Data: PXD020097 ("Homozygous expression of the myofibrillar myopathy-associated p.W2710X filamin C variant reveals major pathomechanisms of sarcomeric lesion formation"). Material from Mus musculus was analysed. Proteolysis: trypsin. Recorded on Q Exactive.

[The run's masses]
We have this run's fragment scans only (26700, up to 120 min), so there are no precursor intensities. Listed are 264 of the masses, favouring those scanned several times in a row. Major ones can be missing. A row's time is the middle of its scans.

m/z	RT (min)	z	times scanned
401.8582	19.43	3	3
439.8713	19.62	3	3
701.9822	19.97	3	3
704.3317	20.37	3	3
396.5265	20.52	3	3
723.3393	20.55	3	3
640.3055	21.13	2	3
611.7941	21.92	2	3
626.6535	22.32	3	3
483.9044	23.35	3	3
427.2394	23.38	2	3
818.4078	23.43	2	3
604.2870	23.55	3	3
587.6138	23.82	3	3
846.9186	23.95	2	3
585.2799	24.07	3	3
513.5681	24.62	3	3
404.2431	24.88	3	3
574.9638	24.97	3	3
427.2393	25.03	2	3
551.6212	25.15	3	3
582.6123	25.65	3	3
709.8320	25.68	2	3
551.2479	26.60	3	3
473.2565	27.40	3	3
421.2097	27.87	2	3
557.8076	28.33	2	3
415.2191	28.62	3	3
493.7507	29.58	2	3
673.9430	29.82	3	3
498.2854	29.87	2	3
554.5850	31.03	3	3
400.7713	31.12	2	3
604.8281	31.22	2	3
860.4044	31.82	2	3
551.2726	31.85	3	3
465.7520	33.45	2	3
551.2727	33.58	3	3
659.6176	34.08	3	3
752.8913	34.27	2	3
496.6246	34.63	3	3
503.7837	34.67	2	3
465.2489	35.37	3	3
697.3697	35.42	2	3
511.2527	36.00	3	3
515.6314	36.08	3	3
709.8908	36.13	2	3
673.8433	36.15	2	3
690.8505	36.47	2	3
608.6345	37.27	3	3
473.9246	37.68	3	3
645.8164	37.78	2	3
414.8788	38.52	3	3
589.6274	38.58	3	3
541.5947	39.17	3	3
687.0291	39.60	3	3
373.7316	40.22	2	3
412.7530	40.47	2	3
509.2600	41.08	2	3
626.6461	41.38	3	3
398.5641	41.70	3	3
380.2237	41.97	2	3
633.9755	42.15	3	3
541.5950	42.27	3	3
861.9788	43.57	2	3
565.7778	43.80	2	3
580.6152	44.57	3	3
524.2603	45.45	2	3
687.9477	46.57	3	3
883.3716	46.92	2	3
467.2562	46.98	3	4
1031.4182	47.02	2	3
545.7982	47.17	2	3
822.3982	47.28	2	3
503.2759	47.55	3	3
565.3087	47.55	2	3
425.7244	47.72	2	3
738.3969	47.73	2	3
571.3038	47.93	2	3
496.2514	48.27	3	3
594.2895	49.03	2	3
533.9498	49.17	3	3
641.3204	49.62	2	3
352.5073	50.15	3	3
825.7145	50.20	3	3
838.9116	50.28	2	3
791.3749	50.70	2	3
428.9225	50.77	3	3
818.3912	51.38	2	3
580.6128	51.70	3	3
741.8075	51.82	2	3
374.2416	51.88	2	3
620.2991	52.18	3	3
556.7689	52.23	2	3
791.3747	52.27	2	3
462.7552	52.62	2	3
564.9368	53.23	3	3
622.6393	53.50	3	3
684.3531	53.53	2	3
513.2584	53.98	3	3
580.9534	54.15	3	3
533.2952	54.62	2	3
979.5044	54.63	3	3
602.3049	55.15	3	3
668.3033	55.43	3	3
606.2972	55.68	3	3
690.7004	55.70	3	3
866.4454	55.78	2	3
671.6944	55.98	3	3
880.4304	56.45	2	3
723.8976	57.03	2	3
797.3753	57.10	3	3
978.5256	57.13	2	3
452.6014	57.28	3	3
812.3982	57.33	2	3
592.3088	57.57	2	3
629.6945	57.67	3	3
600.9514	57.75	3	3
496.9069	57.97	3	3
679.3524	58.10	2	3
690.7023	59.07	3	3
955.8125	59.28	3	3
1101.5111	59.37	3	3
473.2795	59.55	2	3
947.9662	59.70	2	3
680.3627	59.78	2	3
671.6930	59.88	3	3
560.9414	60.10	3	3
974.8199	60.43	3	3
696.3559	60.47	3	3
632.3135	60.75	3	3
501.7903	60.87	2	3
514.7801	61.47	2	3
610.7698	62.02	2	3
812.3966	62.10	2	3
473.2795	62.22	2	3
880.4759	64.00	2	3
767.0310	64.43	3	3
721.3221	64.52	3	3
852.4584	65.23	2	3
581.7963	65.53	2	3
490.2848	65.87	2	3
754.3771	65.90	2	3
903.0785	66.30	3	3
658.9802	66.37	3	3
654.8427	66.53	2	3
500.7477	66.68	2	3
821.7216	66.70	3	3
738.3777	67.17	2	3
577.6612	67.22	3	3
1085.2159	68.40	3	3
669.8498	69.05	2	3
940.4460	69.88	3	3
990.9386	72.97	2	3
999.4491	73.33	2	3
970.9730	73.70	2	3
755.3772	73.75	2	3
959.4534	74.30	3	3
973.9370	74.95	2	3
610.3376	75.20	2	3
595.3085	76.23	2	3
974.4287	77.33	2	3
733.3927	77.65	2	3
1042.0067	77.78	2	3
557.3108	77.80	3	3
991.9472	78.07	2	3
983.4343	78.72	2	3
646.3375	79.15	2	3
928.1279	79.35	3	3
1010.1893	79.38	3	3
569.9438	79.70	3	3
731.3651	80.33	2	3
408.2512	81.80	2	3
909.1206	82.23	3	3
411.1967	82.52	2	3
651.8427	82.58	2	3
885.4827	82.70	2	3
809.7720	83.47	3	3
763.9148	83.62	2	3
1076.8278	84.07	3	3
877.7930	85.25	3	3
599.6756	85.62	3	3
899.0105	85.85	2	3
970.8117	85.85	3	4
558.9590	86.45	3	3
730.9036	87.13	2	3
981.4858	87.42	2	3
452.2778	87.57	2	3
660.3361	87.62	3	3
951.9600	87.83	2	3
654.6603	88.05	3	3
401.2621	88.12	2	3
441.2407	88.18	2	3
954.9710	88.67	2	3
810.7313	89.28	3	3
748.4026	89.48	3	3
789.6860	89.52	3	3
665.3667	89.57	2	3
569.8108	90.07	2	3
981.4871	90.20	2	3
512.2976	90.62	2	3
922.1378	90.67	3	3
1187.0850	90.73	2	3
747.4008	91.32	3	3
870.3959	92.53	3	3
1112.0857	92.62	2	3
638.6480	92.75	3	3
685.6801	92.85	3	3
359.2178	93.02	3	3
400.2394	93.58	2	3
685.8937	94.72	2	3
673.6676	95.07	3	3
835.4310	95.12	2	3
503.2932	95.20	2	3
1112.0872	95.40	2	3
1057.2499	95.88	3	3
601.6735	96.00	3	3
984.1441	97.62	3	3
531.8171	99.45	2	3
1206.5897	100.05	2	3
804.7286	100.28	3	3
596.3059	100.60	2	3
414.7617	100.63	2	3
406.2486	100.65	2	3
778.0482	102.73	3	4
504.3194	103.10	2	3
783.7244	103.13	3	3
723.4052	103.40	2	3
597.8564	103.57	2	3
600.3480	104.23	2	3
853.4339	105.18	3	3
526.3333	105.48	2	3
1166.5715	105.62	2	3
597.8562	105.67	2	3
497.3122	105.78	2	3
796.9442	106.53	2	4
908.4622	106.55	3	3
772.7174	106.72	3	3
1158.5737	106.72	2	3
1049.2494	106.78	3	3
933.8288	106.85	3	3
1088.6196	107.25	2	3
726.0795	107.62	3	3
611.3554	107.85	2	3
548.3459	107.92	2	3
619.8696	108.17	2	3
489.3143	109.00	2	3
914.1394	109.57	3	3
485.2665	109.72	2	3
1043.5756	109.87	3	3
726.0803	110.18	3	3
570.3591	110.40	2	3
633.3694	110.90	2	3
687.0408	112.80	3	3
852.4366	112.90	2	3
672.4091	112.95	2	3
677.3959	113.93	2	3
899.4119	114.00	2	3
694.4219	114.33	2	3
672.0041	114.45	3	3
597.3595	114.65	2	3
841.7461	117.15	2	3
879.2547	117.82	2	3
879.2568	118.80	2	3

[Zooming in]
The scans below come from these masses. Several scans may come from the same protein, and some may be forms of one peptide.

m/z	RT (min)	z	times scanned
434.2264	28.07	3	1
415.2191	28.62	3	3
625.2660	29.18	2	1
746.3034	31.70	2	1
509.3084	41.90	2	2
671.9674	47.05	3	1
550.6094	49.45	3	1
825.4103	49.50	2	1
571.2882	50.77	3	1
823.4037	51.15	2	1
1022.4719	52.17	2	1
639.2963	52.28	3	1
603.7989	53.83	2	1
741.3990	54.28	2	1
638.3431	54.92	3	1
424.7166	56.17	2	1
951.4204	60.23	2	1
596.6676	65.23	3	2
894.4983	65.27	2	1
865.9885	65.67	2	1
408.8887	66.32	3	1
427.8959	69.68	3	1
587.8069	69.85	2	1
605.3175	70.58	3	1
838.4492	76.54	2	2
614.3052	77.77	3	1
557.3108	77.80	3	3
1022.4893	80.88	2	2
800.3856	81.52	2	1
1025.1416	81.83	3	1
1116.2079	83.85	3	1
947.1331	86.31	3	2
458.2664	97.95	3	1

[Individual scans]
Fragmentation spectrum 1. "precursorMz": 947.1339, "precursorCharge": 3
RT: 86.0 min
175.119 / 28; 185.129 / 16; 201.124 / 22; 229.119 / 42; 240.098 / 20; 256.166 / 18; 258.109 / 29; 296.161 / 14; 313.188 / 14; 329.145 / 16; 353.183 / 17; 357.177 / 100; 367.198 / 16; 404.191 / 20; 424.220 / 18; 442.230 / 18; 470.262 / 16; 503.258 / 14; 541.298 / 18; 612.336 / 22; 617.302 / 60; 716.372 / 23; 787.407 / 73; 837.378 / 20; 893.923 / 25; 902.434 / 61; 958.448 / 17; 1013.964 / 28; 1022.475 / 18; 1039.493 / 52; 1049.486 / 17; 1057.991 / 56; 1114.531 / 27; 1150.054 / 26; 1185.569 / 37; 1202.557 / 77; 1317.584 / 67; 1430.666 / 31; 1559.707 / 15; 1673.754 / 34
Annotation:
* 175.119 = y1
* 404.191 = y3
* 503.258 = y4
* 617.302 = y5
* 716.372 = y6
* 787.407 = y7
* 902.434 = y8
* 1039.493 = y9
* 1202.557 = y10
* 1317.584 = y11
* 1430.666 = y12
* 1559.707 = y13
* 1673.754 = y14
* 837.378 = y14^2+
* 893.923 = y15^2+
* 958.448 = y16^2+
* 1022.475 = y17^2+
* 1057.991 = y18^2+
* 1114.531 = y19^2+
* 1150.054 = y20^2+
* 1185.569 = y21^2+
* 229.119 = b2
* 357.177 = b3
* 470.262 = b4
* 541.298 = b5
* 612.336 = b6
* 1013.964 = y17-NH3^2+
* 1049.486 = y18-NH3^2+
* 201.124 = a2
* 185.129 = IA internal
* 240.098 = EQ-H2O internal
* 256.166 = IAA internal
* 258.109 = EQ internal
* 313.188 = QIA internal
* 329.145 = AQE internal
* 442.230 = EQIA internal
Candidates:
1. VEQIAAIAQELNELDYHDAVNVNDR - firm, 99%
Source protein: Alpha-actinin-2 (Actn2, Q9JI91)

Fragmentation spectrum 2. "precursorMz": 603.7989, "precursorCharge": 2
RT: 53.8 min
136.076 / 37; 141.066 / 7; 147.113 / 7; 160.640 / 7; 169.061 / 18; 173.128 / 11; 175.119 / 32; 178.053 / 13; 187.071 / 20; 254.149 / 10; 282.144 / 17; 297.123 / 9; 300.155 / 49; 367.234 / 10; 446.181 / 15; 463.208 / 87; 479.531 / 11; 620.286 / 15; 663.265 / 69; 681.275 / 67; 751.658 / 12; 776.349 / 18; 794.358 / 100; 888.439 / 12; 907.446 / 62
Annotation:
* 175.119 = y1
* 463.208 = y3
* 681.275 = y4
* 794.358 = y5
* 907.446 = y6
* 187.071 = b2
* 300.155 = b3
* 446.181 = y3-NH3
* 663.265 = y4-H2O
* 169.061 = b2-H2O
* 282.144 = b3-H2O
Candidates:
1. EGLLLW(diox)C(cam)QR - good, 90%
Source protein: Alpha-actinin-2 (Actn2, Q9JI91) (or a close relative)

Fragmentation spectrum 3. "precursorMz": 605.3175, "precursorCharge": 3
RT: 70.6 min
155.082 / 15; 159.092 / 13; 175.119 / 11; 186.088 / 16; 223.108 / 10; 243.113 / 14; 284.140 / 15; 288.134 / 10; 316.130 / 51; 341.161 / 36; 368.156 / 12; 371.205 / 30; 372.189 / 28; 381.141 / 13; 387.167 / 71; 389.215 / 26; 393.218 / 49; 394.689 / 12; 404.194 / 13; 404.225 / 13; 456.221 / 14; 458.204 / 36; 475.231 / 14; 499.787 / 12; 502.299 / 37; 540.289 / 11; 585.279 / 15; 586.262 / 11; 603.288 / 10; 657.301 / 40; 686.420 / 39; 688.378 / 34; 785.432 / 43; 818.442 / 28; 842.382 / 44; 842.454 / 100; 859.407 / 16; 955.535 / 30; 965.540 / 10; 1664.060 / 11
Annotation:
* 389.215 = y3
* 502.299 = y4
* 688.378 = y5
* 785.432 = y6
* 393.218 = y6^2+
* 842.454 = y7
* 955.535 = y8
* 186.088 = b1
* 404.194 = b3
* 475.231 = b4
* 603.288 = b5
* 859.407 = b8
* 371.205 = y3-H2O
* 372.189 = y3-NH3
* 316.130 = b2-NH3
* 387.167 = b3-NH3
* 458.204 = b4-NH3
* 585.279 = b5-H2O
* 586.262 = b5-NH3
* 657.301 = b6-NH3
* 842.382 = b8-NH3
* 155.082 = GP internal
* 284.140 = PW internal
* 341.161 = GPW internal
* 159.092 = imm W
Candidates:
1. (cam)-QFAAQANAIGPWIQNK - tentative, 50%
Source protein: Alpha-actinin-2 (Actn2, Q9JI91), if the peptide is right

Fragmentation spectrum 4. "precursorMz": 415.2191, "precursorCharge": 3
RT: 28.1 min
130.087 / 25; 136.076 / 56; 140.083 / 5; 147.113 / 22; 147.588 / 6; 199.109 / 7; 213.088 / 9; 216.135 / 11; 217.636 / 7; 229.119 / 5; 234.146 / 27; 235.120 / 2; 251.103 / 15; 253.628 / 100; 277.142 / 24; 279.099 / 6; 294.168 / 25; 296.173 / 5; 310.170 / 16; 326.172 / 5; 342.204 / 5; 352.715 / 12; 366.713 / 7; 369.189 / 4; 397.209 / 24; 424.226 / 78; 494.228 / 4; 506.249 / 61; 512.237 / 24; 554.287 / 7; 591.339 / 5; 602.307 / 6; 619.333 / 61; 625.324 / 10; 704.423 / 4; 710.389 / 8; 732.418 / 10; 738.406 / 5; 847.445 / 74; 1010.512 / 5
Annotation:
* 147.113 = y1
* 234.146 = y2
* 397.209 = y3
* 199.109 = y3^2+
* 512.237 = y4
* 625.324 = y5
* 738.406 = y6
* 294.168 = b2
* 147.588 = b2^2+
* 506.249 = b4
* 253.628 = b4^2+
* 619.333 = b5
* 310.170 = b5^2+
* 732.418 = b6
* 366.713 = b6^2+
* 847.445 = b7
* 424.226 = b7^2+
* 1010.512 = b8
* 130.087 = y1-NH3
* 216.135 = y2-H2O
* 494.228 = y4-H2O
* 277.142 = b2-NH3
* 602.307 = b5-NH3
* 591.339 = a5
* 704.423 = a6
* 213.088 = PD internal
* 229.119 = DL internal
* 251.103 = YS internal
* 279.099 = DY internal
* 326.172 = PDL internal
* 342.204 = DLI internal
* 369.189 = RPD internal
* 554.287 = PDLID internal
* 136.076 = imm Y
Candidates:
1. HRPDLIDYSK - firm, 99%
Source protein: Alpha-actinin-2 (Actn2, Q9JI91)

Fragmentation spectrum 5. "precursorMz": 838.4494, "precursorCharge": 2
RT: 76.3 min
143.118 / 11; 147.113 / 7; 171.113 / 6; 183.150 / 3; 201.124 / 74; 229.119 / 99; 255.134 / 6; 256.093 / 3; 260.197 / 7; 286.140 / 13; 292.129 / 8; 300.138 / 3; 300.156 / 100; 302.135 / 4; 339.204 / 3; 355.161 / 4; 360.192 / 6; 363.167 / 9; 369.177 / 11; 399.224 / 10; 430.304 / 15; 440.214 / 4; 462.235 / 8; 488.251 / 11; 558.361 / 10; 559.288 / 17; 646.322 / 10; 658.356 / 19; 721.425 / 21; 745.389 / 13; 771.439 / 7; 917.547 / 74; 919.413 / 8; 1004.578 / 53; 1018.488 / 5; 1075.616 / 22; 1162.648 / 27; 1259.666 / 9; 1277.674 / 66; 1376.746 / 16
Annotation:
* 147.113 = y1
* 260.197 = y2
* 430.304 = y4
* 558.361 = y5
* 721.425 = y6
* 917.547 = y8
* 1004.578 = y9
* 1075.616 = y10
* 1162.648 = y11
* 1277.674 = y12
* 1376.746 = y13
* 229.119 = b2
* 300.156 = b3
* 399.224 = b4
* 1259.666 = y12-H2O
* 201.124 = a2
* 143.118 = AV-CO internal
* 171.113 = AV internal
* 286.140 = AVD internal
* 292.129 = YQ internal
* 302.135 = VDS internal
* 360.192 = PVY internal
* 363.167 = YQA internal
* 462.235 = VYQA internal
* 488.251 = PVYQ internal
* 559.288 = PVYQA internal
* 658.356 = PVYQAV internal
Candidates:
1. DLAVDSASPVYQAVIK - firm, 99%
Source protein: LIM domain-binding protein 3 (Ldb3, Q9JKS4)

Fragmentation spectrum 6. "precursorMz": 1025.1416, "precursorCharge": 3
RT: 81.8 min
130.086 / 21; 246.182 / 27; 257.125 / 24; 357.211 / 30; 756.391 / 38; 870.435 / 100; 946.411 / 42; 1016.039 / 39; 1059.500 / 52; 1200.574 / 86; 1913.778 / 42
Annotation:
* 246.182 = y2
* 756.391 = y6
* 870.435 = y7
* 1200.574 = y10
* 946.411 = b8
* 1059.500 = b9
* 130.086 = y1-NH3
* 257.125 = AGQ internal
Candidates:
1. MKEEEVEALLAGQEDSNGC(cam)INYEAFVK - tentative, 60%
Source protein: Myosin light chain 1/3, skeletal muscle isoform (Myl1, P05977), if the peptide is right

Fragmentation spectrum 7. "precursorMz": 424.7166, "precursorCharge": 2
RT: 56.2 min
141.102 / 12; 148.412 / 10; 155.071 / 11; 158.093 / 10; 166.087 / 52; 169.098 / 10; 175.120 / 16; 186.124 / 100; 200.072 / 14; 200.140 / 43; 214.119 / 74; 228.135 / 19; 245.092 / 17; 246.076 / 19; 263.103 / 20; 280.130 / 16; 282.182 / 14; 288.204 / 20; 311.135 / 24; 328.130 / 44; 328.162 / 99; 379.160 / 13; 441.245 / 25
Annotation:
* 166.087 = y1
* 280.130 = y2
* 214.119 = b2
* 328.162 = b3
* 441.245 = b4
* 263.103 = y2-NH3
* 311.135 = b3-NH3
* 186.124 = a2
* 200.140 = NI-CO internal
* 228.135 = NI internal
Candidates:
1. NVNIQNF - firm, 98%
Source protein: Alpha-actinin-2 (Actn2, Q9JI91) (or a close relative)

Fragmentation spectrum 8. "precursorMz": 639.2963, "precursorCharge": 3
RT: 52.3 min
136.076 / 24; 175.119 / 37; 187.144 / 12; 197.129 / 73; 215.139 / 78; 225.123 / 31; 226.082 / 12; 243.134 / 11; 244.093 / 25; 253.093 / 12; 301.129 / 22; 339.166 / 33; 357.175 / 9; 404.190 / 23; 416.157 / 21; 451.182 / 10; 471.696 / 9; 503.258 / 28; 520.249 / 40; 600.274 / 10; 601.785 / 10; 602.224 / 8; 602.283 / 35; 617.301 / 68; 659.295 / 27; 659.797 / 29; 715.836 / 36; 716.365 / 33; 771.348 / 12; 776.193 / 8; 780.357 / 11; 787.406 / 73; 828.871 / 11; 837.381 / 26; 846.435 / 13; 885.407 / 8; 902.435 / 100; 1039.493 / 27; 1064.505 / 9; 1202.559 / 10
Against scan 1, the neutral mass is about 923.51 Da lighter. The peaks in common include scan 1's y4, y5, y6, y7, y8, y9, y10 and y14^2+.
Annotation:
* 175.119 = y1
* 404.190 = y3
* 503.258 = y4
* 617.301 = y5
* 716.365 = y6
* 787.406 = y7
* 902.435 = y8
* 1039.493 = y9
* 520.249 = y9^2+
* 1202.559 = y10
* 601.785 = y10^2+
* 659.295 = y11^2+
* 715.836 = y12^2+
* 780.357 = y13^2+
* 837.381 = y14^2+
* 243.134 = b2
* 357.175 = b3
* 600.274 = y5-NH3
* 885.407 = y8-NH3
* 771.348 = y13-H2O^2+
* 828.871 = y14-NH3^2+
* 225.123 = b2-H2O
* 339.166 = b3-H2O
* 215.139 = a2
* 226.082 = NE-H2O internal
* 244.093 = NE internal
* 253.093 = HD internal
* 301.129 = YH internal
* 416.157 = DYH internal
* 136.076 = imm Y
* 659.797 = y11^2+ 13C
Candidates:
1. ELNELDYHDAVNVNDR - firm, 99%
Source protein: Alpha-actinin-2 (Actn2, Q9JI91)

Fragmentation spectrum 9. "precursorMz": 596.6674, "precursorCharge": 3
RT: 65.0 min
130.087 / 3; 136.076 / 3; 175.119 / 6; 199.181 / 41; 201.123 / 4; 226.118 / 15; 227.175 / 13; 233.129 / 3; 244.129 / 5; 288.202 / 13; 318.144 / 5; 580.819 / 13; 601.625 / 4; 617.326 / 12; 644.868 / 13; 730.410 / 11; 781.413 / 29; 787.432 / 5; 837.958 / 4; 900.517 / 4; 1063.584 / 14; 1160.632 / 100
Annotation:
* 175.119 = y1
* 288.202 = y2
* 787.432 = y6
* 900.517 = y7
* 1063.584 = y8
* 1160.632 = y9
* 580.819 = y9^2+
* 644.868 = y10^2+
* 781.413 = y13^2+
* 837.958 = y14^2+
* 227.175 = b2
* 199.181 = a2
* 244.129 = DK internal
* 136.076 = imm Y
Candidates:
1. ILASDKPYILAE(cam)ELR - speculative, 10%
2. ILASDKPYILAEE(cam)LR - speculative, 10%
The fragments leave the site open.
Source protein: Alpha-actinin-2 (Actn2, Q9JI91), if the peptide is right

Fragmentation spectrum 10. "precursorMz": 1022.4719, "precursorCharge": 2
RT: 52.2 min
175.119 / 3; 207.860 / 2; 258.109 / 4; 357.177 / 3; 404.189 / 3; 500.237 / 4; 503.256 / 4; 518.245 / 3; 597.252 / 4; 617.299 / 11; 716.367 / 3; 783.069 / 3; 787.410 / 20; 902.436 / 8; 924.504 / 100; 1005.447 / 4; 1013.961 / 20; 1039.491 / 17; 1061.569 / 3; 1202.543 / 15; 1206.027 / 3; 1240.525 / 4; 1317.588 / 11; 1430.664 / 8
Against scan 8, this peptide measures about 128.06 Da heavier. Shared peaks include that scan's y3, y4, y5, y6, y7, y8, y9 and y10.
Annotation:
* 175.119 = y1
* 404.189 = y3
* 503.256 = y4
* 617.299 = y5
* 716.367 = y6
* 787.410 = y7
* 902.436 = y8
* 1039.491 = y9
* 1202.543 = y10
* 1317.588 = y11
* 1430.664 = y12
* 258.109 = b2
* 1005.447 = b8
* 597.252 = b5-NH3
* 1240.525 = b10-NH3
* 1013.961 = prec-NH3^2+
* 357.177 = ELN internal
Candidates:
1. QELNELDYHDAVNVNDR - firm, 99%
Source protein: Alpha-actinin-2 (Actn2, Q9JI91)

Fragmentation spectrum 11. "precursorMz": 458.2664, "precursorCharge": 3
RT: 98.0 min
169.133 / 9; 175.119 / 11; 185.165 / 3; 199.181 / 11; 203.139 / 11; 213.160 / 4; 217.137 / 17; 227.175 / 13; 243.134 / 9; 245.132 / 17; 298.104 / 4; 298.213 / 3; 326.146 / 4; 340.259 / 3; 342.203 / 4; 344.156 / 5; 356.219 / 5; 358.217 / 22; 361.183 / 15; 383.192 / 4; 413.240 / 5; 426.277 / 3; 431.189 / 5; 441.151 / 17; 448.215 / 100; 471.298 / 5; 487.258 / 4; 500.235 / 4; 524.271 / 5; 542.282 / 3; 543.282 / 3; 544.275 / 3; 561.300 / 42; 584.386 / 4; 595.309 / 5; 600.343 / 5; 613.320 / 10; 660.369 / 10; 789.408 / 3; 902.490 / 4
Annotation:
* 175.119 = y1
* 361.183 = y3
* 448.215 = y4
* 561.300 = y5
* 660.369 = y6
* 789.408 = y7
* 902.490 = y8
* 245.132 = b2
* 358.217 = b3
* 471.298 = b4
* 584.386 = b5
* 344.156 = y3-NH3
* 431.189 = y4-NH3
* 544.275 = y5-NH3
* 217.137 = a2
* 185.165 = VI-CO internal
* 199.181 = LL-CO internal
* 213.160 = VI internal
* 227.175 = LL internal
* 243.134 = LE internal
* 340.259 = LLL internal
* 342.203 = LEV internal
* 356.219 = LLE internal
Candidates:
1. LMLLLEVISGER - firm, 99%
Source protein: Alpha-actinin-2 (Actn2, Q9JI91) (or a close relative)

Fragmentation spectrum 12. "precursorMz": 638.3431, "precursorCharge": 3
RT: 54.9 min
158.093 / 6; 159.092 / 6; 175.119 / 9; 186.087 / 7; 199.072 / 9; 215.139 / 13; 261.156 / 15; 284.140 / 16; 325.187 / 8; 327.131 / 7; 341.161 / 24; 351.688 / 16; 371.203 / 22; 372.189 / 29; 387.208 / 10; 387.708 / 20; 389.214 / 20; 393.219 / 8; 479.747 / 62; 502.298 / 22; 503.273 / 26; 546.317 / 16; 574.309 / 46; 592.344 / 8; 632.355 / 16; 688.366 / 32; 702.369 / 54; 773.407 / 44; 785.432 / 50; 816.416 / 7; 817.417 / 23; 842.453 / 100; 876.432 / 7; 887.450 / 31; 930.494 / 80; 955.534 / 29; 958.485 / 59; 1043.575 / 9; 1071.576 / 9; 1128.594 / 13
Annotation:
* 261.156 = y2
* 389.214 = y3
* 502.298 = y4
* 785.432 = y6
* 393.219 = y6^2+
* 842.453 = y7
* 955.534 = y8
* 503.273 = b4
* 574.309 = b5
* 702.369 = b6
* 351.688 = b6^2+
* 773.407 = b7
* 387.208 = b7^2+
* 887.450 = b8
* 958.485 = b9
* 479.747 = b9^2+
* 1071.576 = b10
* 1128.594 = b11
* 371.203 = y3-H2O
* 372.189 = y3-NH3
* 546.317 = a5
* 930.494 = a9
* 1043.575 = a10
* 158.093 = AN-CO internal
* 186.087 = AN internal
* 284.140 = PW internal
* 341.161 = GPW internal
* 159.092 = imm W
Candidates:
1. RQFAAQANAIGPWIQNK - firm, 99%
Source protein: Alpha-actinin-2 (Actn2, Q9JI91)

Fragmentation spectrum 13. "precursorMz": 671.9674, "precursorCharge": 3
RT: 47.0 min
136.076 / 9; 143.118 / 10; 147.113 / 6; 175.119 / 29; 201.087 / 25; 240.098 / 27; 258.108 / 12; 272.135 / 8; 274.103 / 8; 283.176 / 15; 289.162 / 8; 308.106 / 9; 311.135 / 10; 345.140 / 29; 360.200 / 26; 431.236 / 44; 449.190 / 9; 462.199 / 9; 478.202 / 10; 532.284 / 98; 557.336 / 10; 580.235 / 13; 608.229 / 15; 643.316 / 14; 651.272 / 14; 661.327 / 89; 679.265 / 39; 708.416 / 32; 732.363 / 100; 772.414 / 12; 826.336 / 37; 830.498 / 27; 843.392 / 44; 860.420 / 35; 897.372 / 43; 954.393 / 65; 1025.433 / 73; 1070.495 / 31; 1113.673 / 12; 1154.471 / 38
Annotation:
* 175.119 = y1
* 289.162 = y2
* 360.200 = y3
* 431.236 = y4
* 532.284 = y5
* 661.327 = y6
* 732.363 = y7
* 860.420 = y8
* 308.106 = b2
* 608.229 = b4
* 679.265 = b5
* 826.336 = b6
* 897.372 = b7
* 449.190 = b7^2+
* 954.393 = b8
* 1025.433 = b9
* 1154.471 = b10
* 272.135 = y2-NH3
* 643.316 = y6-H2O
* 843.392 = y8-NH3
* 580.235 = a4
* 651.272 = a5
* 201.087 = AE internal
* 240.098 = EQ-H2O internal
* 258.108 = EQ internal
* 136.076 = imm Y
Candidates:
1. C(cam)FYHAFAGAEQAETAANR - firm, 99%
Source protein: Alpha-actinin-2 (Actn2, Q9JI91) (or a close relative)

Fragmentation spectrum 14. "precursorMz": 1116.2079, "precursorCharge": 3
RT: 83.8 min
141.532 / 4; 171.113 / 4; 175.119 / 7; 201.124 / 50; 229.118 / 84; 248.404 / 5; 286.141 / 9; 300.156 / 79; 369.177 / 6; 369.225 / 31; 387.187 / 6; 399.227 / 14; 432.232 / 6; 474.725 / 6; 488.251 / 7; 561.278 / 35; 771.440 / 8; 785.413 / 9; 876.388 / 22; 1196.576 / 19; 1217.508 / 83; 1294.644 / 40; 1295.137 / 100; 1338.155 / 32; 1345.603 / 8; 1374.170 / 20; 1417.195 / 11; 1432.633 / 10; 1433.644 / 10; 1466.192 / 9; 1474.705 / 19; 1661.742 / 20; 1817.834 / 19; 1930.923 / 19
Compared with scan 5, this peptide measures about 1670.72 Da heavier. The peaks in common include that scan's b2, b3 and b4. Shifted by that mass: scan 5's y1 to 1817.834 (y15 here), y2 to 1930.923 (y16 here).
Annotation:
* 175.119 = y1
* 432.232 = y3
* 561.278 = y4
* 876.388 = y7
* 1217.508 = y10
* 1345.603 = y11
* 1432.633 = y12
* 1661.742 = y14
* 1817.834 = y15
* 1930.923 = y16
* 1196.576 = y20^2+
* 1294.644 = y22^2+
* 1338.155 = y23^2+
* 1417.195 = y25^2+
* 1474.705 = y26^2+
* 229.118 = b2
* 300.156 = b3
* 399.227 = b4
* 1466.192 = y26-NH3^2+
* 201.124 = a2
* 171.113 = AV internal
* 286.141 = AVD internal
* 488.251 = PVYQ internal
* 1295.137 = y22^2+ 13C
* 1433.644 = y12 13C
Candidates:
1. DLAVDSASPVYQAVIK(fo)TQSKPEDEADEWAR - good, 85%
Source protein: LIM domain-binding protein 3 (Ldb3, Q9JKS4)

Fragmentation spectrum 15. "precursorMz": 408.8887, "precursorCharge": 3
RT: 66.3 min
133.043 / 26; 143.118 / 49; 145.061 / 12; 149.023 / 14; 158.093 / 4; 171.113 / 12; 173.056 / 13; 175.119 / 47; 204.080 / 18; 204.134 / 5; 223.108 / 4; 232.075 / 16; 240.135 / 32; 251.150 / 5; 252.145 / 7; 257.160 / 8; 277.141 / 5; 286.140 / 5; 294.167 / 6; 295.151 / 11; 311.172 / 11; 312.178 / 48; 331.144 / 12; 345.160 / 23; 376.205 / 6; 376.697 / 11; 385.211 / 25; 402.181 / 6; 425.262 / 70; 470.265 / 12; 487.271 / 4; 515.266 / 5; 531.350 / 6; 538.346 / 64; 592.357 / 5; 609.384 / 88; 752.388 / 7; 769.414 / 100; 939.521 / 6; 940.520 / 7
Annotation:
* 175.119 = y1
* 312.178 = y2
* 425.262 = y3
* 538.346 = y4
* 609.384 = y5
* 769.414 = y6
* 385.211 = y6^2+
* 939.521 = y8
* 470.265 = y8^2+
* 173.056 = b2
* 286.140 = b3
* 158.093 = y1-NH3
* 294.167 = y2-H2O
* 295.151 = y2-NH3
* 592.357 = y5-NH3
* 752.388 = y6-NH3
* 376.697 = y6-NH3^2+
* 145.061 = a2
* 143.118 = GL-CO internal
* 171.113 = GL internal
* 204.080 = C(cam)A-CO internal
* 232.075 = C(cam)A internal
* 251.150 = IH internal
* 331.144 = GLC(cam) internal
* 345.160 = LC(cam)A internal
* 402.181 = GLC(cam)A internal
* 133.043 = imm C(cam)
* 940.520 = y8 13C
Candidates:
1. DGLGLC(cam)ALIHR - firm, 99%
Source protein: Alpha-actinin-2 (Actn2, Q9JI91)

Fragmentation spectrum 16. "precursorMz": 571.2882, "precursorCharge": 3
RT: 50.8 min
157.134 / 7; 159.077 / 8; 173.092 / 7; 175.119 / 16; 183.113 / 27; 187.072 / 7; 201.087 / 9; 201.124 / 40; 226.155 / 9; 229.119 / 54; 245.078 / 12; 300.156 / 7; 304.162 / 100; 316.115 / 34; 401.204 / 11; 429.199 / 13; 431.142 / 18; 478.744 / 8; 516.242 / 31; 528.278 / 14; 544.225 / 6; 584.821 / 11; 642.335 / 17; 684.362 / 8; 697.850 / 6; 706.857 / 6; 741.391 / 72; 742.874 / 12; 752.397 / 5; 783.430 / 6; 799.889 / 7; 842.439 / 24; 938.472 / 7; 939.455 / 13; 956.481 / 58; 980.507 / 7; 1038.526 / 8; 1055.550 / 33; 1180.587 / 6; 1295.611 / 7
Annotation:
* 175.119 = y1
* 304.162 = y2
* 516.242 = y4
* 741.391 = y6
* 842.439 = y7
* 956.481 = y8
* 478.744 = y8^2+
* 1055.550 = y9
* 528.278 = y9^2+
* 584.821 = y10^2+
* 642.335 = y11^2+
* 706.857 = y12^2+
* 799.889 = y14^2+
* 229.119 = b2
* 300.156 = b3
* 429.199 = b4
* 544.225 = b5
* 938.472 = y8-H2O
* 939.455 = y8-NH3
* 1038.526 = y9-NH3
* 697.850 = y12-H2O^2+
* 201.124 = a2
* 401.204 = a4
* 159.077 = DA-CO internal
* 173.092 = AE-CO internal
* 187.072 = DA internal
* 201.087 = AE internal
* 226.155 = PK internal
* 245.078 = ED internal
* 316.115 = DAE internal
* 431.142 = DAED internal
Candidates:
1. LDAEDIVNTPKPDER - firm, 99%
Source protein: Alpha-actinin-2 (Actn2, Q9JI91)

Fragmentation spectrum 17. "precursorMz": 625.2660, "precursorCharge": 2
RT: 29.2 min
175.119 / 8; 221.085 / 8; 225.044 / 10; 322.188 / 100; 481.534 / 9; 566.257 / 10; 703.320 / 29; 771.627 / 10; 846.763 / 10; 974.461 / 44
Annotation:
* 175.119 = y1
* 322.188 = y2
* 566.257 = y4
* 703.320 = y5
Candidates:
1. NGLM(ox)DHEDFR - good, 90%
Source protein: Alpha-actinin-2 (Actn2, Q9JI91)

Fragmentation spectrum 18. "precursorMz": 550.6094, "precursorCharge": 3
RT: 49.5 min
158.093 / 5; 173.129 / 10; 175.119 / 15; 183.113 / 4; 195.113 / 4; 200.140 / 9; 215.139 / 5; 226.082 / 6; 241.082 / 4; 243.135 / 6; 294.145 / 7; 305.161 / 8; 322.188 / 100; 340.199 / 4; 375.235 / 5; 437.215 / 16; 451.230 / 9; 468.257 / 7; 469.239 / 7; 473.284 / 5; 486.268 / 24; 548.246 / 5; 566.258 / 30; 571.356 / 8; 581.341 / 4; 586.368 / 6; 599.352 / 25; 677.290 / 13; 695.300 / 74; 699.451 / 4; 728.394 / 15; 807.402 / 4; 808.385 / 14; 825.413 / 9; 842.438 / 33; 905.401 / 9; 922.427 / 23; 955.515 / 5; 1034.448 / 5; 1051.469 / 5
Annotation:
* 175.119 = y1
* 322.188 = y2
* 437.215 = y3
* 566.258 = y4
* 695.300 = y5
* 808.385 = y6
* 922.427 = y7
* 1051.469 = y8
* 200.140 = b2
* 486.268 = b5
* 599.352 = b6
* 728.394 = b7
* 842.438 = b8
* 955.515 = b9
* 158.093 = y1-NH3
* 305.161 = y2-NH3
* 548.246 = y4-H2O
* 677.290 = y5-H2O
* 905.401 = y7-NH3
* 1034.448 = y8-NH3
* 183.113 = b2-NH3
* 340.199 = b4-H2O
* 468.257 = b5-H2O
* 469.239 = b5-NH3
* 581.341 = b6-H2O
* 825.413 = b8-NH3
* 571.356 = a6
* 215.139 = IE-CO internal
* 243.135 = IE internal
Candidates:
1. KAGTQIENIEEDFR - firm, 99%
Source protein: Alpha-actinin-2 (Actn2, Q9JI91) (or a close relative)

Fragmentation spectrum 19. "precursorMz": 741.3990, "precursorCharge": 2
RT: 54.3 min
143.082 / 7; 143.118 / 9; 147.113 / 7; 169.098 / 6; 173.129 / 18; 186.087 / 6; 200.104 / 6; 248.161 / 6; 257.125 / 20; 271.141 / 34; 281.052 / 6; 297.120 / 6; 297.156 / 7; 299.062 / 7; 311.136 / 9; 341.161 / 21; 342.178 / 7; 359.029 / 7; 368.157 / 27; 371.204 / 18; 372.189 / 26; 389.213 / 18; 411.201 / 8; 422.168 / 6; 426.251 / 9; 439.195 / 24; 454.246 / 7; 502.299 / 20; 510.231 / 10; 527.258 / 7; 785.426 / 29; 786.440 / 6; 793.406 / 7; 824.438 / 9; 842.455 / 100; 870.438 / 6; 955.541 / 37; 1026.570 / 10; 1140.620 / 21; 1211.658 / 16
Compared with scan 12, the neutral mass is about 431.22 Da lighter. Recurring here: scan 12's y3, y4, y6, y7 and y8. Moved by the same mass: that scan's b5 to 143.082 (b2 here), b6 to 271.141 (b3 here), b7 to 342.178 (b4 here), b9 to 527.258 (b6 here).
Annotation:
* 147.113 = y1
* 389.213 = y3
* 502.299 = y4
* 785.426 = y6
* 842.455 = y7
* 955.541 = y8
* 1026.570 = y9
* 1140.620 = y10
* 1211.658 = y11
* 143.082 = b2
* 271.141 = b3
* 342.178 = b4
* 527.258 = b6
* 371.204 = y3-H2O
* 372.189 = y3-NH3
* 439.195 = b5-NH3
* 510.231 = b6-NH3
* 186.087 = AN internal
* 200.104 = AQ internal
* 257.125 = ANA internal
* 341.161 = GPW internal
* 454.246 = IGPW internal
Candidates:
1. AAQANAIGPWIQNK - firm, 99%
Source protein: Alpha-actinin-2 (Actn2, Q9JI91)

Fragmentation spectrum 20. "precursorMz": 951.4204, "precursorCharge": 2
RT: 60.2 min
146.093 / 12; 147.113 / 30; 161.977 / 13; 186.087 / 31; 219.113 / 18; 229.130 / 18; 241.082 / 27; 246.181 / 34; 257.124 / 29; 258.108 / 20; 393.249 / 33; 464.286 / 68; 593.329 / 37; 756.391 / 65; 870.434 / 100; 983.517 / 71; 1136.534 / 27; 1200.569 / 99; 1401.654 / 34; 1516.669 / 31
Annotation:
* 147.113 = y1
* 246.181 = y2
* 393.249 = y3
* 464.286 = y4
* 593.329 = y5
* 756.391 = y6
* 870.434 = y7
* 983.517 = y8
* 1200.569 = y10
* 1401.654 = y12
* 1516.669 = y13
* 257.124 = b3
* 229.130 = a3
* 186.087 = GQ internal
* 219.113 = AF internal
* 258.108 = QE internal
Candidates:
1. AGQEDSNGC(cam)INYEAFVK - firm, 99%
Source protein: Myosin light chain 1/3, skeletal muscle isoform (Myl1, P05977) (or a close relative)

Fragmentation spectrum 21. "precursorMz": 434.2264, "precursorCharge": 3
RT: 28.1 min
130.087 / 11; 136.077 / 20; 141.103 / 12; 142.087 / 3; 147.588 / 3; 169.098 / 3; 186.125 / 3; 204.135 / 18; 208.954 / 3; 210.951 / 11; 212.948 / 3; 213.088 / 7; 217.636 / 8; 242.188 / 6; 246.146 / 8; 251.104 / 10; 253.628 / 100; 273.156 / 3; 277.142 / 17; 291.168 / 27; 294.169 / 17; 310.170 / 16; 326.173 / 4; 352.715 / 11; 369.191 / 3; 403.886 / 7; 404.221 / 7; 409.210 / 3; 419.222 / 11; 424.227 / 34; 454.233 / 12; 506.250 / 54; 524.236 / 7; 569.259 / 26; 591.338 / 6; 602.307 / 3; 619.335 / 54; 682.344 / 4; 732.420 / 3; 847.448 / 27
Annotation: -
Candidates: unidentified

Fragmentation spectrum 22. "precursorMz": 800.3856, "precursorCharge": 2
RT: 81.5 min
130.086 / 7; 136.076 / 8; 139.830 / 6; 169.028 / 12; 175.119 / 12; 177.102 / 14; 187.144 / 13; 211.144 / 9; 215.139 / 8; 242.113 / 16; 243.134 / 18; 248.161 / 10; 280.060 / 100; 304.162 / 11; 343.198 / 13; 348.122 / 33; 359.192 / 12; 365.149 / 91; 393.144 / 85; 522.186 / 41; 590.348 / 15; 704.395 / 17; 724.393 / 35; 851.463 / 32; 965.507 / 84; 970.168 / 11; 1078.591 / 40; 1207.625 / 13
Annotation:
* 248.161 = y2
* 590.348 = y5
* 704.395 = y6
* 851.463 = y7
* 965.507 = y8
* 1078.591 = y9
* 1207.625 = y10
* 280.060 = b2
* 393.144 = b3
* 522.186 = b4
* 130.086 = y1-NH3
* 359.192 = y3-NH3
* 365.149 = a3
* 187.144 = TL-CO internal
* 215.139 = TL internal
* 243.134 = LE internal
* 343.198 = TLQ internal
Candidates:
1. C(triox)QLEINFNTLQTK - good, 90%
Source protein: Alpha-actinin-2 (Actn2, Q9JI91) (or a close relative)

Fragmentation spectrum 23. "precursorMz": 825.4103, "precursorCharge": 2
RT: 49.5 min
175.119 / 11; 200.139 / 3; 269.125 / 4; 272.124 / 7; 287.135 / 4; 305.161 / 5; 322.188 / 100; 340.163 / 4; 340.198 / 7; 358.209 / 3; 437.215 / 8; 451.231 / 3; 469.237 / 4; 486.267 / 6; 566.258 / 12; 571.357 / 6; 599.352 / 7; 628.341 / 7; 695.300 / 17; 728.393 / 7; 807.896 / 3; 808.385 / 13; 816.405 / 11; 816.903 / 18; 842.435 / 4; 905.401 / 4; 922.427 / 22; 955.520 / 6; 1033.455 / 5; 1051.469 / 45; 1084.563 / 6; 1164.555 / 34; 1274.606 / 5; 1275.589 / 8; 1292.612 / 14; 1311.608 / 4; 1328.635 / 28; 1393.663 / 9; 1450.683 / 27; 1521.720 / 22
Same neutral mass as scan 18, at another charge and at about the same time. Recurring here: that scan's y1, y2, y3, y4, y5, y6, y7 and y8.
Annotation:
* 175.119 = y1
* 322.188 = y2
* 437.215 = y3
* 566.258 = y4
* 695.300 = y5
* 808.385 = y6
* 922.427 = y7
* 1051.469 = y8
* 1164.555 = y9
* 1292.612 = y10
* 1393.663 = y11
* 1450.683 = y12
* 1521.720 = y13
* 200.139 = b2
* 358.209 = b4
* 486.267 = b5
* 599.352 = b6
* 728.393 = b7
* 842.435 = b8
* 955.520 = b9
* 1084.563 = b10
* 1328.635 = b12
* 305.161 = y2-NH3
* 905.401 = y7-NH3
* 1033.455 = y8-H2O
* 1274.606 = y10-H2O
* 1275.589 = y10-NH3
* 340.198 = b4-H2O
* 469.237 = b5-NH3
* 1311.608 = b12-NH3
* 571.357 = a6
* 816.405 = prec-H2O^2+
* 816.903 = prec-NH3^2+
* 269.125 = GTQ-H2O internal
* 287.135 = GTQ internal
Candidates:
1. KAGTQIENIEEDFR - firm, 99%
Source protein: Alpha-actinin-2 (Actn2, Q9JI91) (or a close relative)

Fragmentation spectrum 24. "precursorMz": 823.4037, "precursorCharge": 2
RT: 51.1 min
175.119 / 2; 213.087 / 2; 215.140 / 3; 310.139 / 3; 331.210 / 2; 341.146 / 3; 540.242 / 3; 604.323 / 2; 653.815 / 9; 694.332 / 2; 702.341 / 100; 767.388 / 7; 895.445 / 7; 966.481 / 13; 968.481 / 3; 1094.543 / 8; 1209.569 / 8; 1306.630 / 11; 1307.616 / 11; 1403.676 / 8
Annotation:
* 175.119 = y1
* 331.210 = y2
* 604.323 = y4
* 767.388 = y5
* 895.445 = y6
* 966.481 = y7
* 1094.543 = y8
* 1209.569 = y9
* 1306.630 = y10
* 653.815 = y10^2+
* 1403.676 = y11
* 702.341 = y11^2+
* 215.140 = a2
* 213.087 = PD internal
* 310.139 = PPD internal
* 341.146 = PDQ internal
* 540.242 = PDQAQ internal
Candidates:
1. ELPPDQAQYC(cam)IK(fo)R - good, 90%
Source protein: Alpha-actinin-2 (Actn2, Q9JI91)

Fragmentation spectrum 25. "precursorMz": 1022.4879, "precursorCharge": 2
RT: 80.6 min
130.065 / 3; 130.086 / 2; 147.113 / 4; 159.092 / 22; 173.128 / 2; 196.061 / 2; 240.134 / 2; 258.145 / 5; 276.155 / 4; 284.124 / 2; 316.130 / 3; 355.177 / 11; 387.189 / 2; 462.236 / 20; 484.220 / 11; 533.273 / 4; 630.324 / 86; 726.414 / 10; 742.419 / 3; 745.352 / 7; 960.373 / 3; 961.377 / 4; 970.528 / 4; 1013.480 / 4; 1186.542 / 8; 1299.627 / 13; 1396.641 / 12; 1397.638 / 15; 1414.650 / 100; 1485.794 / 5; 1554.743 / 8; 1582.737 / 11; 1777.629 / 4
Annotation:
* 147.113 = y1
* 276.155 = y2
* 462.236 = y3
* 533.273 = y4
* 630.324 = y5
* 745.352 = y6
* 960.373 = b7
* 1186.542 = b9
* 1299.627 = b10
* 1414.650 = b11
* 1582.737 = b13
* 130.086 = y1-NH3
* 258.145 = y2-H2O
* 1396.641 = b11-H2O
* 1554.743 = a13
* 1013.480 = prec-H2O^2+
* 284.124 = DPA internal
* 316.130 = EW internal
* 355.177 = PAW internal
* 484.220 = PAWE internal
* 159.092 = imm W
* 961.377 = b7 13C
* 1397.638 = b11-H2O 13C
Candidates:
1. EEEWDRDLLLDPAWEK - firm, 99%
Source protein: Alpha-actinin-2 (Actn2, Q9JI91)

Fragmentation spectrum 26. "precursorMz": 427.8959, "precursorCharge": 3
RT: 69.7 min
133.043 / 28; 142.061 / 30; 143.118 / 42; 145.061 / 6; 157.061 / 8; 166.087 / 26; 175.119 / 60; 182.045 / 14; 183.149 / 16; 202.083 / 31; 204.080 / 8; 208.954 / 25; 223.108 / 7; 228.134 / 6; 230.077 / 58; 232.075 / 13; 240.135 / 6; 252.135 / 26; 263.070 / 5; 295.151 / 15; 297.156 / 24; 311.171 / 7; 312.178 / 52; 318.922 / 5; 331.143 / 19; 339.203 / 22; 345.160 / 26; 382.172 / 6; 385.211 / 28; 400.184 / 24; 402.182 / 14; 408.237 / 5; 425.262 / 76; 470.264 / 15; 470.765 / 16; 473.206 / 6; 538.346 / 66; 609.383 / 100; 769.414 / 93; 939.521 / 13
Compared with scan 15, this peptide measures about 57.02 Da heavier. The peaks in common include scan 15's y2, y3, y4, y5, y6, y6^2+, y8 and y8^2+. Shifted by that mass: that scan's b2 to 230.077.
Annotation:
* 175.119 = y1
* 312.178 = y2
* 425.262 = y3
* 538.346 = y4
* 609.383 = y5
* 769.414 = y6
* 385.211 = y6^2+
* 939.521 = y8
* 470.264 = y8^2+
* 230.077 = b2
* 400.184 = b4
* 295.151 = y2-NH3
* 408.237 = y3-NH3
* 382.172 = b4-H2O
* 145.061 = a1
* 202.083 = a2
* 204.080 = C(cam)A-CO internal
* 228.134 = GLG internal
* 232.075 = C(cam)A internal
* 331.143 = GLC(cam) internal
* 345.160 = LC(cam)A internal
* 402.182 = GLC(cam)A internal
* 133.043 = imm C(cam)
* 470.765 = y8^2+ 13C
Candidates:
1. (cam)-DGLGLC(cam)ALIHR - fair, 70%
Source protein: Alpha-actinin-2 (Actn2, Q9JI91), if the peptide is right

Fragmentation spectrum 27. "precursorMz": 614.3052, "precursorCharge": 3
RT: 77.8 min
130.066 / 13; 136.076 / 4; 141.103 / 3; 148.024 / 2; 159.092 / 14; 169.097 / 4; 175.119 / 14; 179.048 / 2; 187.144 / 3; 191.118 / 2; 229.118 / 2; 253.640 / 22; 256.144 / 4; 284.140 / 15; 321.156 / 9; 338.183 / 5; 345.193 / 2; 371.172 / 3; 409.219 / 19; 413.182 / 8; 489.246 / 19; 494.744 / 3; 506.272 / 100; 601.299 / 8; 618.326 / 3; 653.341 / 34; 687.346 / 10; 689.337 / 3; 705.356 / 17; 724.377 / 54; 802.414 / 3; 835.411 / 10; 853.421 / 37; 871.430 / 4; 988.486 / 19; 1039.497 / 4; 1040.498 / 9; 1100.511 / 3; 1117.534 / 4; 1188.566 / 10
Annotation:
* 175.119 = y1
* 338.183 = y2
* 409.219 = y3
* 506.272 = y4
* 253.640 = y4^2+
* 653.341 = y5
* 724.377 = y6
* 853.421 = y7
* 1039.497 = y8
* 618.326 = b5
* 705.356 = b6
* 802.414 = b7
* 988.486 = b8
* 494.744 = b8^2+
* 1117.534 = b9
* 1188.566 = b10
* 321.156 = y2-NH3
* 489.246 = y4-NH3
* 835.411 = y7-H2O
* 601.299 = b5-NH3
* 687.346 = b6-H2O
* 1100.511 = b9-NH3
* 141.103 = PA-CO internal
* 169.097 = PA internal
* 229.118 = DL internal
* 256.144 = PW-CO internal
* 284.140 = PW internal
* 371.172 = SPW internal
* 413.182 = PWE internal
* 136.076 = imm Y
* 159.092 = imm W
Candidates:
1. KFDLNSPWEAFPAYR - firm, 99%
Source protein: NADH dehydrogenase [ubiquinone] iron-sulfur protein 3, mitochondrial (Ndufs3, Q9DCT2)

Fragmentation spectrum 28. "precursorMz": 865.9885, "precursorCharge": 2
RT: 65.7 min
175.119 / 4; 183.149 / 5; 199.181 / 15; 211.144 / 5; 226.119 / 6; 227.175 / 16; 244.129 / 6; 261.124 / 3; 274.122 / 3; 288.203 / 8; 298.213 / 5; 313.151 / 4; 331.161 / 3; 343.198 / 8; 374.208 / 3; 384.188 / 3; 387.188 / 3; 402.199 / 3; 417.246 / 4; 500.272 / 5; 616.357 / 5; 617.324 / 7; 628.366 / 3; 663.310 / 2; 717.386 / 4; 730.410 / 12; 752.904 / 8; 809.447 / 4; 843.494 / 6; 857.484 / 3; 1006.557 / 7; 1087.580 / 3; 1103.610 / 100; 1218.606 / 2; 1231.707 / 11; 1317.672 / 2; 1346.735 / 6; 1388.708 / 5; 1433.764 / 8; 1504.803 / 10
Annotation:
* 175.119 = y1
* 288.203 = y2
* 417.246 = y3
* 617.324 = y5
* 730.410 = y6
* 843.494 = y7
* 1006.557 = y8
* 1103.610 = y9
* 1231.707 = y10
* 616.357 = y10^2+
* 1346.735 = y11
* 1433.764 = y12
* 717.386 = y12^2+
* 1504.803 = y13
* 752.904 = y13^2+
* 809.447 = y14^2+
* 227.175 = b2
* 298.213 = b3
* 500.272 = b5
* 628.366 = b6
* 199.181 = a2
* 244.129 = DK internal
* 261.124 = PY internal
* 313.151 = SDK-H2O internal
* 331.161 = SDK internal
* 374.208 = PYI internal
* 387.188 = LASD internal
* 402.199 = ASDK internal
Candidates:
1. ILASDKPYILAEELR - firm, 99%
Source protein: Alpha-actinin-2 (Actn2, Q9JI91)

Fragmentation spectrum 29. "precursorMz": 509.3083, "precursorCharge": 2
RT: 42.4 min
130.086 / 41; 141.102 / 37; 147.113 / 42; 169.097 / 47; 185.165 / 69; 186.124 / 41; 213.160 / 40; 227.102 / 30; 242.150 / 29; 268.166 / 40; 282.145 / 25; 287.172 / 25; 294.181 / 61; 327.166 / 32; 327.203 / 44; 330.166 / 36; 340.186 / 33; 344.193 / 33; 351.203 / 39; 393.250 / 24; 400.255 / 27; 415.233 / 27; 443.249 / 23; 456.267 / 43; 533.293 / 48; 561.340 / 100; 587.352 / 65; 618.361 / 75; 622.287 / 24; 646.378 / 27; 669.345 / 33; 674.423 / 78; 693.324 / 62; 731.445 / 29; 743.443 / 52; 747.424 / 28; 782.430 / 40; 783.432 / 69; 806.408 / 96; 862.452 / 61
Annotation:
* 147.113 = y1
* 294.181 = y2
* 618.361 = y5
* 731.445 = y6
* 186.124 = b1
* 287.172 = b2
* 400.255 = b3
* 130.086 = y1-NH3
Candidates:
1. (cam)-KTLNPLFK - fair, 70%
2. K(cam)TLNPLFK - speculative, 20%
The fragments leave the site open.
Source protein: Epithelial cell transforming sequence 2 oncogene-like (Ect2l, A0A140LIP2)

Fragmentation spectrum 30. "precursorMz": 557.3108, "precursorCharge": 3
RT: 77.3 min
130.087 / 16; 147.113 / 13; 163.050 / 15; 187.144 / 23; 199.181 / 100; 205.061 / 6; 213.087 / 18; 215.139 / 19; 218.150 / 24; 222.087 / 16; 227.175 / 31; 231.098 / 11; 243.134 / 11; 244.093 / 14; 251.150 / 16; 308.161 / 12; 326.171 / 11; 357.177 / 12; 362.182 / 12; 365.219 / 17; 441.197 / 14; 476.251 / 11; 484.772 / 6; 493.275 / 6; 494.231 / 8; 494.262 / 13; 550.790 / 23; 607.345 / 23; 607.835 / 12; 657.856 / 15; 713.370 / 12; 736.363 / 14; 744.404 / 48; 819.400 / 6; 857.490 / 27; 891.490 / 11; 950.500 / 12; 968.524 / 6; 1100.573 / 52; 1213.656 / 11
Annotation:
* 147.113 = y1
* 218.150 = y2
* 365.219 = y3
* 494.262 = y4
* 607.345 = y5
* 744.404 = y6
* 857.490 = y7
* 493.275 = y8^2+
* 1100.573 = y9
* 550.790 = y9^2+
* 1213.656 = y10
* 657.856 = y11^2+
* 227.175 = b2
* 130.087 = y1-NH3
* 476.251 = y4-H2O
* 968.524 = y8-NH3
* 713.370 = y12-H2O^2+
* 199.181 = a2
* 187.144 = TI-CO internal
* 213.087 = ET-H2O internal
* 215.139 = TI internal
* 231.098 = ET internal
* 243.134 = LE internal
* 244.093 = DQ internal
* 251.150 = LH internal
* 357.177 = IDQ internal
Candidates:
1. LLETIDQLHLEFAK - firm, 99%
Source protein: Alpha-actinin-2 (Actn2, Q9JI91)

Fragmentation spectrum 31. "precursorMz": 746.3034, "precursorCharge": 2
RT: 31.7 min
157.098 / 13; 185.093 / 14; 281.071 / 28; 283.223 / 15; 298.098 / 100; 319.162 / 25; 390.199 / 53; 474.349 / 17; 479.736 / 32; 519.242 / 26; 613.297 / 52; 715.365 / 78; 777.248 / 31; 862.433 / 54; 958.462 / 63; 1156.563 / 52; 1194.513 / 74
Annotation:
* 319.162 = y3
* 390.199 = y4
* 519.242 = y5
* 715.365 = y7
* 862.433 = y8
* 1194.513 = y11
* 298.098 = b2
* 777.248 = b6
Candidates:
1. C(cam)HGC(cam)DFPVEAGDK - firm, 99%
Source protein: LIM domain-binding protein 3 (Ldb3, Q9JKS4)

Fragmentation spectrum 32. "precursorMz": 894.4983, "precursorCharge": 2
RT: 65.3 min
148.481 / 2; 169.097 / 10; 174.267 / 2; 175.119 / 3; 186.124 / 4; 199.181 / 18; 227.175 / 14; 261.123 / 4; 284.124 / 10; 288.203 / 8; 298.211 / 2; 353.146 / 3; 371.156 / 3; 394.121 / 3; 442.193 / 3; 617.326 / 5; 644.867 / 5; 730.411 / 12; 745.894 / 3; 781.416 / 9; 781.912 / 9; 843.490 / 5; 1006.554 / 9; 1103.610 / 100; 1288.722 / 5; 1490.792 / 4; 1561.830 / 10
Relative to scan 28, this peptide measures about 57.02 Da heavier. Shared peaks include scan 28's b3, y1, y2, y5, y6, y7, y8 and y9. Moved by the same mass, divided by the ion's charge: scan 28's y10 to 1288.722, y10^2+ to 644.867, y12 to 1490.792, y12^2+ to 745.894, y13 to 1561.830.
Annotation:
* 175.119 = y1
* 288.203 = y2
* 617.326 = y5
* 730.411 = y6
* 843.490 = y7
* 1006.554 = y8
* 1103.610 = y9
* 1288.722 = y10
* 644.867 = y10^2+
* 1490.792 = y12
* 745.894 = y12^2+
* 1561.830 = y13
* 781.416 = y13^2+
* 227.175 = b2
* 298.211 = b3
* 199.181 = a2
* 261.123 = PY internal
* 781.912 = y13^2+ 13C
Candidates:
1. ILASDK(cam)PYILAEELR - fair, 75%
Source protein: Alpha-actinin-2 (Actn2, Q9JI91), if the peptide is right

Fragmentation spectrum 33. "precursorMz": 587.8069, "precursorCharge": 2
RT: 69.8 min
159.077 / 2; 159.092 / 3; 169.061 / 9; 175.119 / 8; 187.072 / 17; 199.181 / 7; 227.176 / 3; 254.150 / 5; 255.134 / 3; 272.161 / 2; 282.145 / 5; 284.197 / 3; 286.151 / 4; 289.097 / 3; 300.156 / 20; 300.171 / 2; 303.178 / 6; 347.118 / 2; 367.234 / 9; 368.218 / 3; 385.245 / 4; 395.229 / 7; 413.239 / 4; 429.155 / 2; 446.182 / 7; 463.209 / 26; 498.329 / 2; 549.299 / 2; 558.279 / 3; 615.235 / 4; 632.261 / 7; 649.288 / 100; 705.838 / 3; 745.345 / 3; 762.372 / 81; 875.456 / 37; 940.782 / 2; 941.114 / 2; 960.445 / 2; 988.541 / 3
Against scan 2, the neutral mass is about 31.98 Da lighter. The peaks in common include that scan's b2, b3, y1 and y3. Shifted by that mass: that scan's y4 to 649.288, y5 to 762.372, y6 to 875.456.
Annotation:
* 175.119 = y1
* 303.178 = y2
* 463.209 = y3
* 649.288 = y4
* 762.372 = y5
* 875.456 = y6
* 988.541 = y7
* 187.072 = b2
* 300.156 = b3
* 413.239 = b4
* 286.151 = y2-NH3
* 446.182 = y3-NH3
* 632.261 = y4-NH3
* 745.345 = y5-NH3
* 169.061 = b2-H2O
* 282.145 = b3-H2O
* 395.229 = b4-H2O
* 159.077 = a2
* 272.161 = a3
* 385.245 = a4
* 199.181 = LL-CO internal
* 227.176 = LL internal
* 284.197 = GLL internal
* 289.097 = C(cam)Q internal
* 300.171 = LW internal
* 347.118 = WC(cam) internal
* 159.092 = imm W
Candidates:
1. EGLLLWC(cam)QR - firm, 99%
Source protein: Alpha-actinin-2 (Actn2, Q9JI91) (or a close relative)

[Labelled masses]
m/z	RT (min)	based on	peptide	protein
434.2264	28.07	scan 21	not assigned	-
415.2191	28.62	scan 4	HRPDLIDYSK	Actn2
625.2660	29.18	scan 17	NGLM(ox)DHEDFR	Actn2
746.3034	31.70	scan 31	C(cam)HGC(cam)DFPVEAGDK	Ldb3
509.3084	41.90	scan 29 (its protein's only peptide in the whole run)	(cam)-KTLNPLFK (site uncertain)	Ect2l (rests on one peptide)
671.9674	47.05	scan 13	C(cam)FYHAFAGAEQAETAANR	Actn2 (or a close relative)
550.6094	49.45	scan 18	KAGTQIENIEEDFR	Actn2 (or a close relative)
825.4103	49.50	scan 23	KAGTQIENIEEDFR	Actn2 (or a close relative)
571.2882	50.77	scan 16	LDAEDIVNTPKPDER	Actn2
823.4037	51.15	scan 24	ELPPDQAQYC(cam)IK(fo)R	Actn2
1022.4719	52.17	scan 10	QELNELDYHDAVNVNDR	Actn2
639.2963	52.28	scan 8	ELNELDYHDAVNVNDR	Actn2
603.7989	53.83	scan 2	EGLLLW(diox)C(cam)QR	Actn2 (or a close relative)
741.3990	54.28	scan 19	AAQANAIGPWIQNK	Actn2
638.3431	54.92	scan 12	RQFAAQANAIGPWIQNK	Actn2
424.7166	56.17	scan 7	NVNIQNF	Actn2 (or a close relative)
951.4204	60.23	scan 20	AGQEDSNGC(cam)INYEAFVK	Myl1 (or a close relative)
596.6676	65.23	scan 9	ILASDKPYILAE(cam)ELR (only a guess)	Actn2, if the peptide is right
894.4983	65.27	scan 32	ILASDK(cam)PYILAEELR (uncertain)	Actn2, if the peptide is right
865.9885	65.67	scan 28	ILASDKPYILAEELR	Actn2
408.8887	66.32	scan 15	DGLGLC(cam)ALIHR	Actn2
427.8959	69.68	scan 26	(cam)-DGLGLC(cam)ALIHR (uncertain)	Actn2, if the peptide is right
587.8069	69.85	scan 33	EGLLLWC(cam)QR	Actn2 (or a close relative)
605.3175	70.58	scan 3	(cam)-QFAAQANAIGPWIQNK (only a guess)	Actn2, if the peptide is right
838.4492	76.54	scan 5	DLAVDSASPVYQAVIK	Ldb3
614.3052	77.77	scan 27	KFDLNSPWEAFPAYR	Ndufs3
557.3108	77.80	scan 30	LLETIDQLHLEFAK	Actn2
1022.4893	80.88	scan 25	EEEWDRDLLLDPAWEK	Actn2
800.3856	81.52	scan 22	C(triox)QLEINFNTLQTK	Actn2 (or a close relative)
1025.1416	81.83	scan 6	MKEEEVEALLAGQEDSNGC(cam)INYEAFVK (uncertain)	Myl1, if the peptide is right
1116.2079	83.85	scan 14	DLAVDSASPVYQAVIK(fo)TQSKPEDEADEWAR	Ldb3
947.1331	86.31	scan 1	VEQIAAIAQELNELDYHDAVNVNDR	Actn2
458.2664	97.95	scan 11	LMLLLEVISGER	Actn2 (or a close relative)

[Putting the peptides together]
- Scans 1, 2, 4, 7, 8, 10, 11, 12, 13, 15, 16, 17, 18, 19, 22, 23, 24, 25, 28, 30 and 33: 19 peptides of Alpha-actinin-2 (Actn2, Q9JI91). These scans cover residues 23-38, 54-67, 72-83, 155-163, 170-176, 182-202, 229-243, 251-268, 339-351, 458-482, 510-523, 640-656, 770-779, 837-851 and 853-865 of its 894 residues. 6 of the peptides could also come from a close relative. Scans 3, 9, 26 and 32 may belong here too.
- Scans 5, 14 and 31: 3 peptides of LIM domain-binding protein 3 (Ldb3, Q9JKS4). These scans cover residues 233-262 and 665-677 of its 723 residues.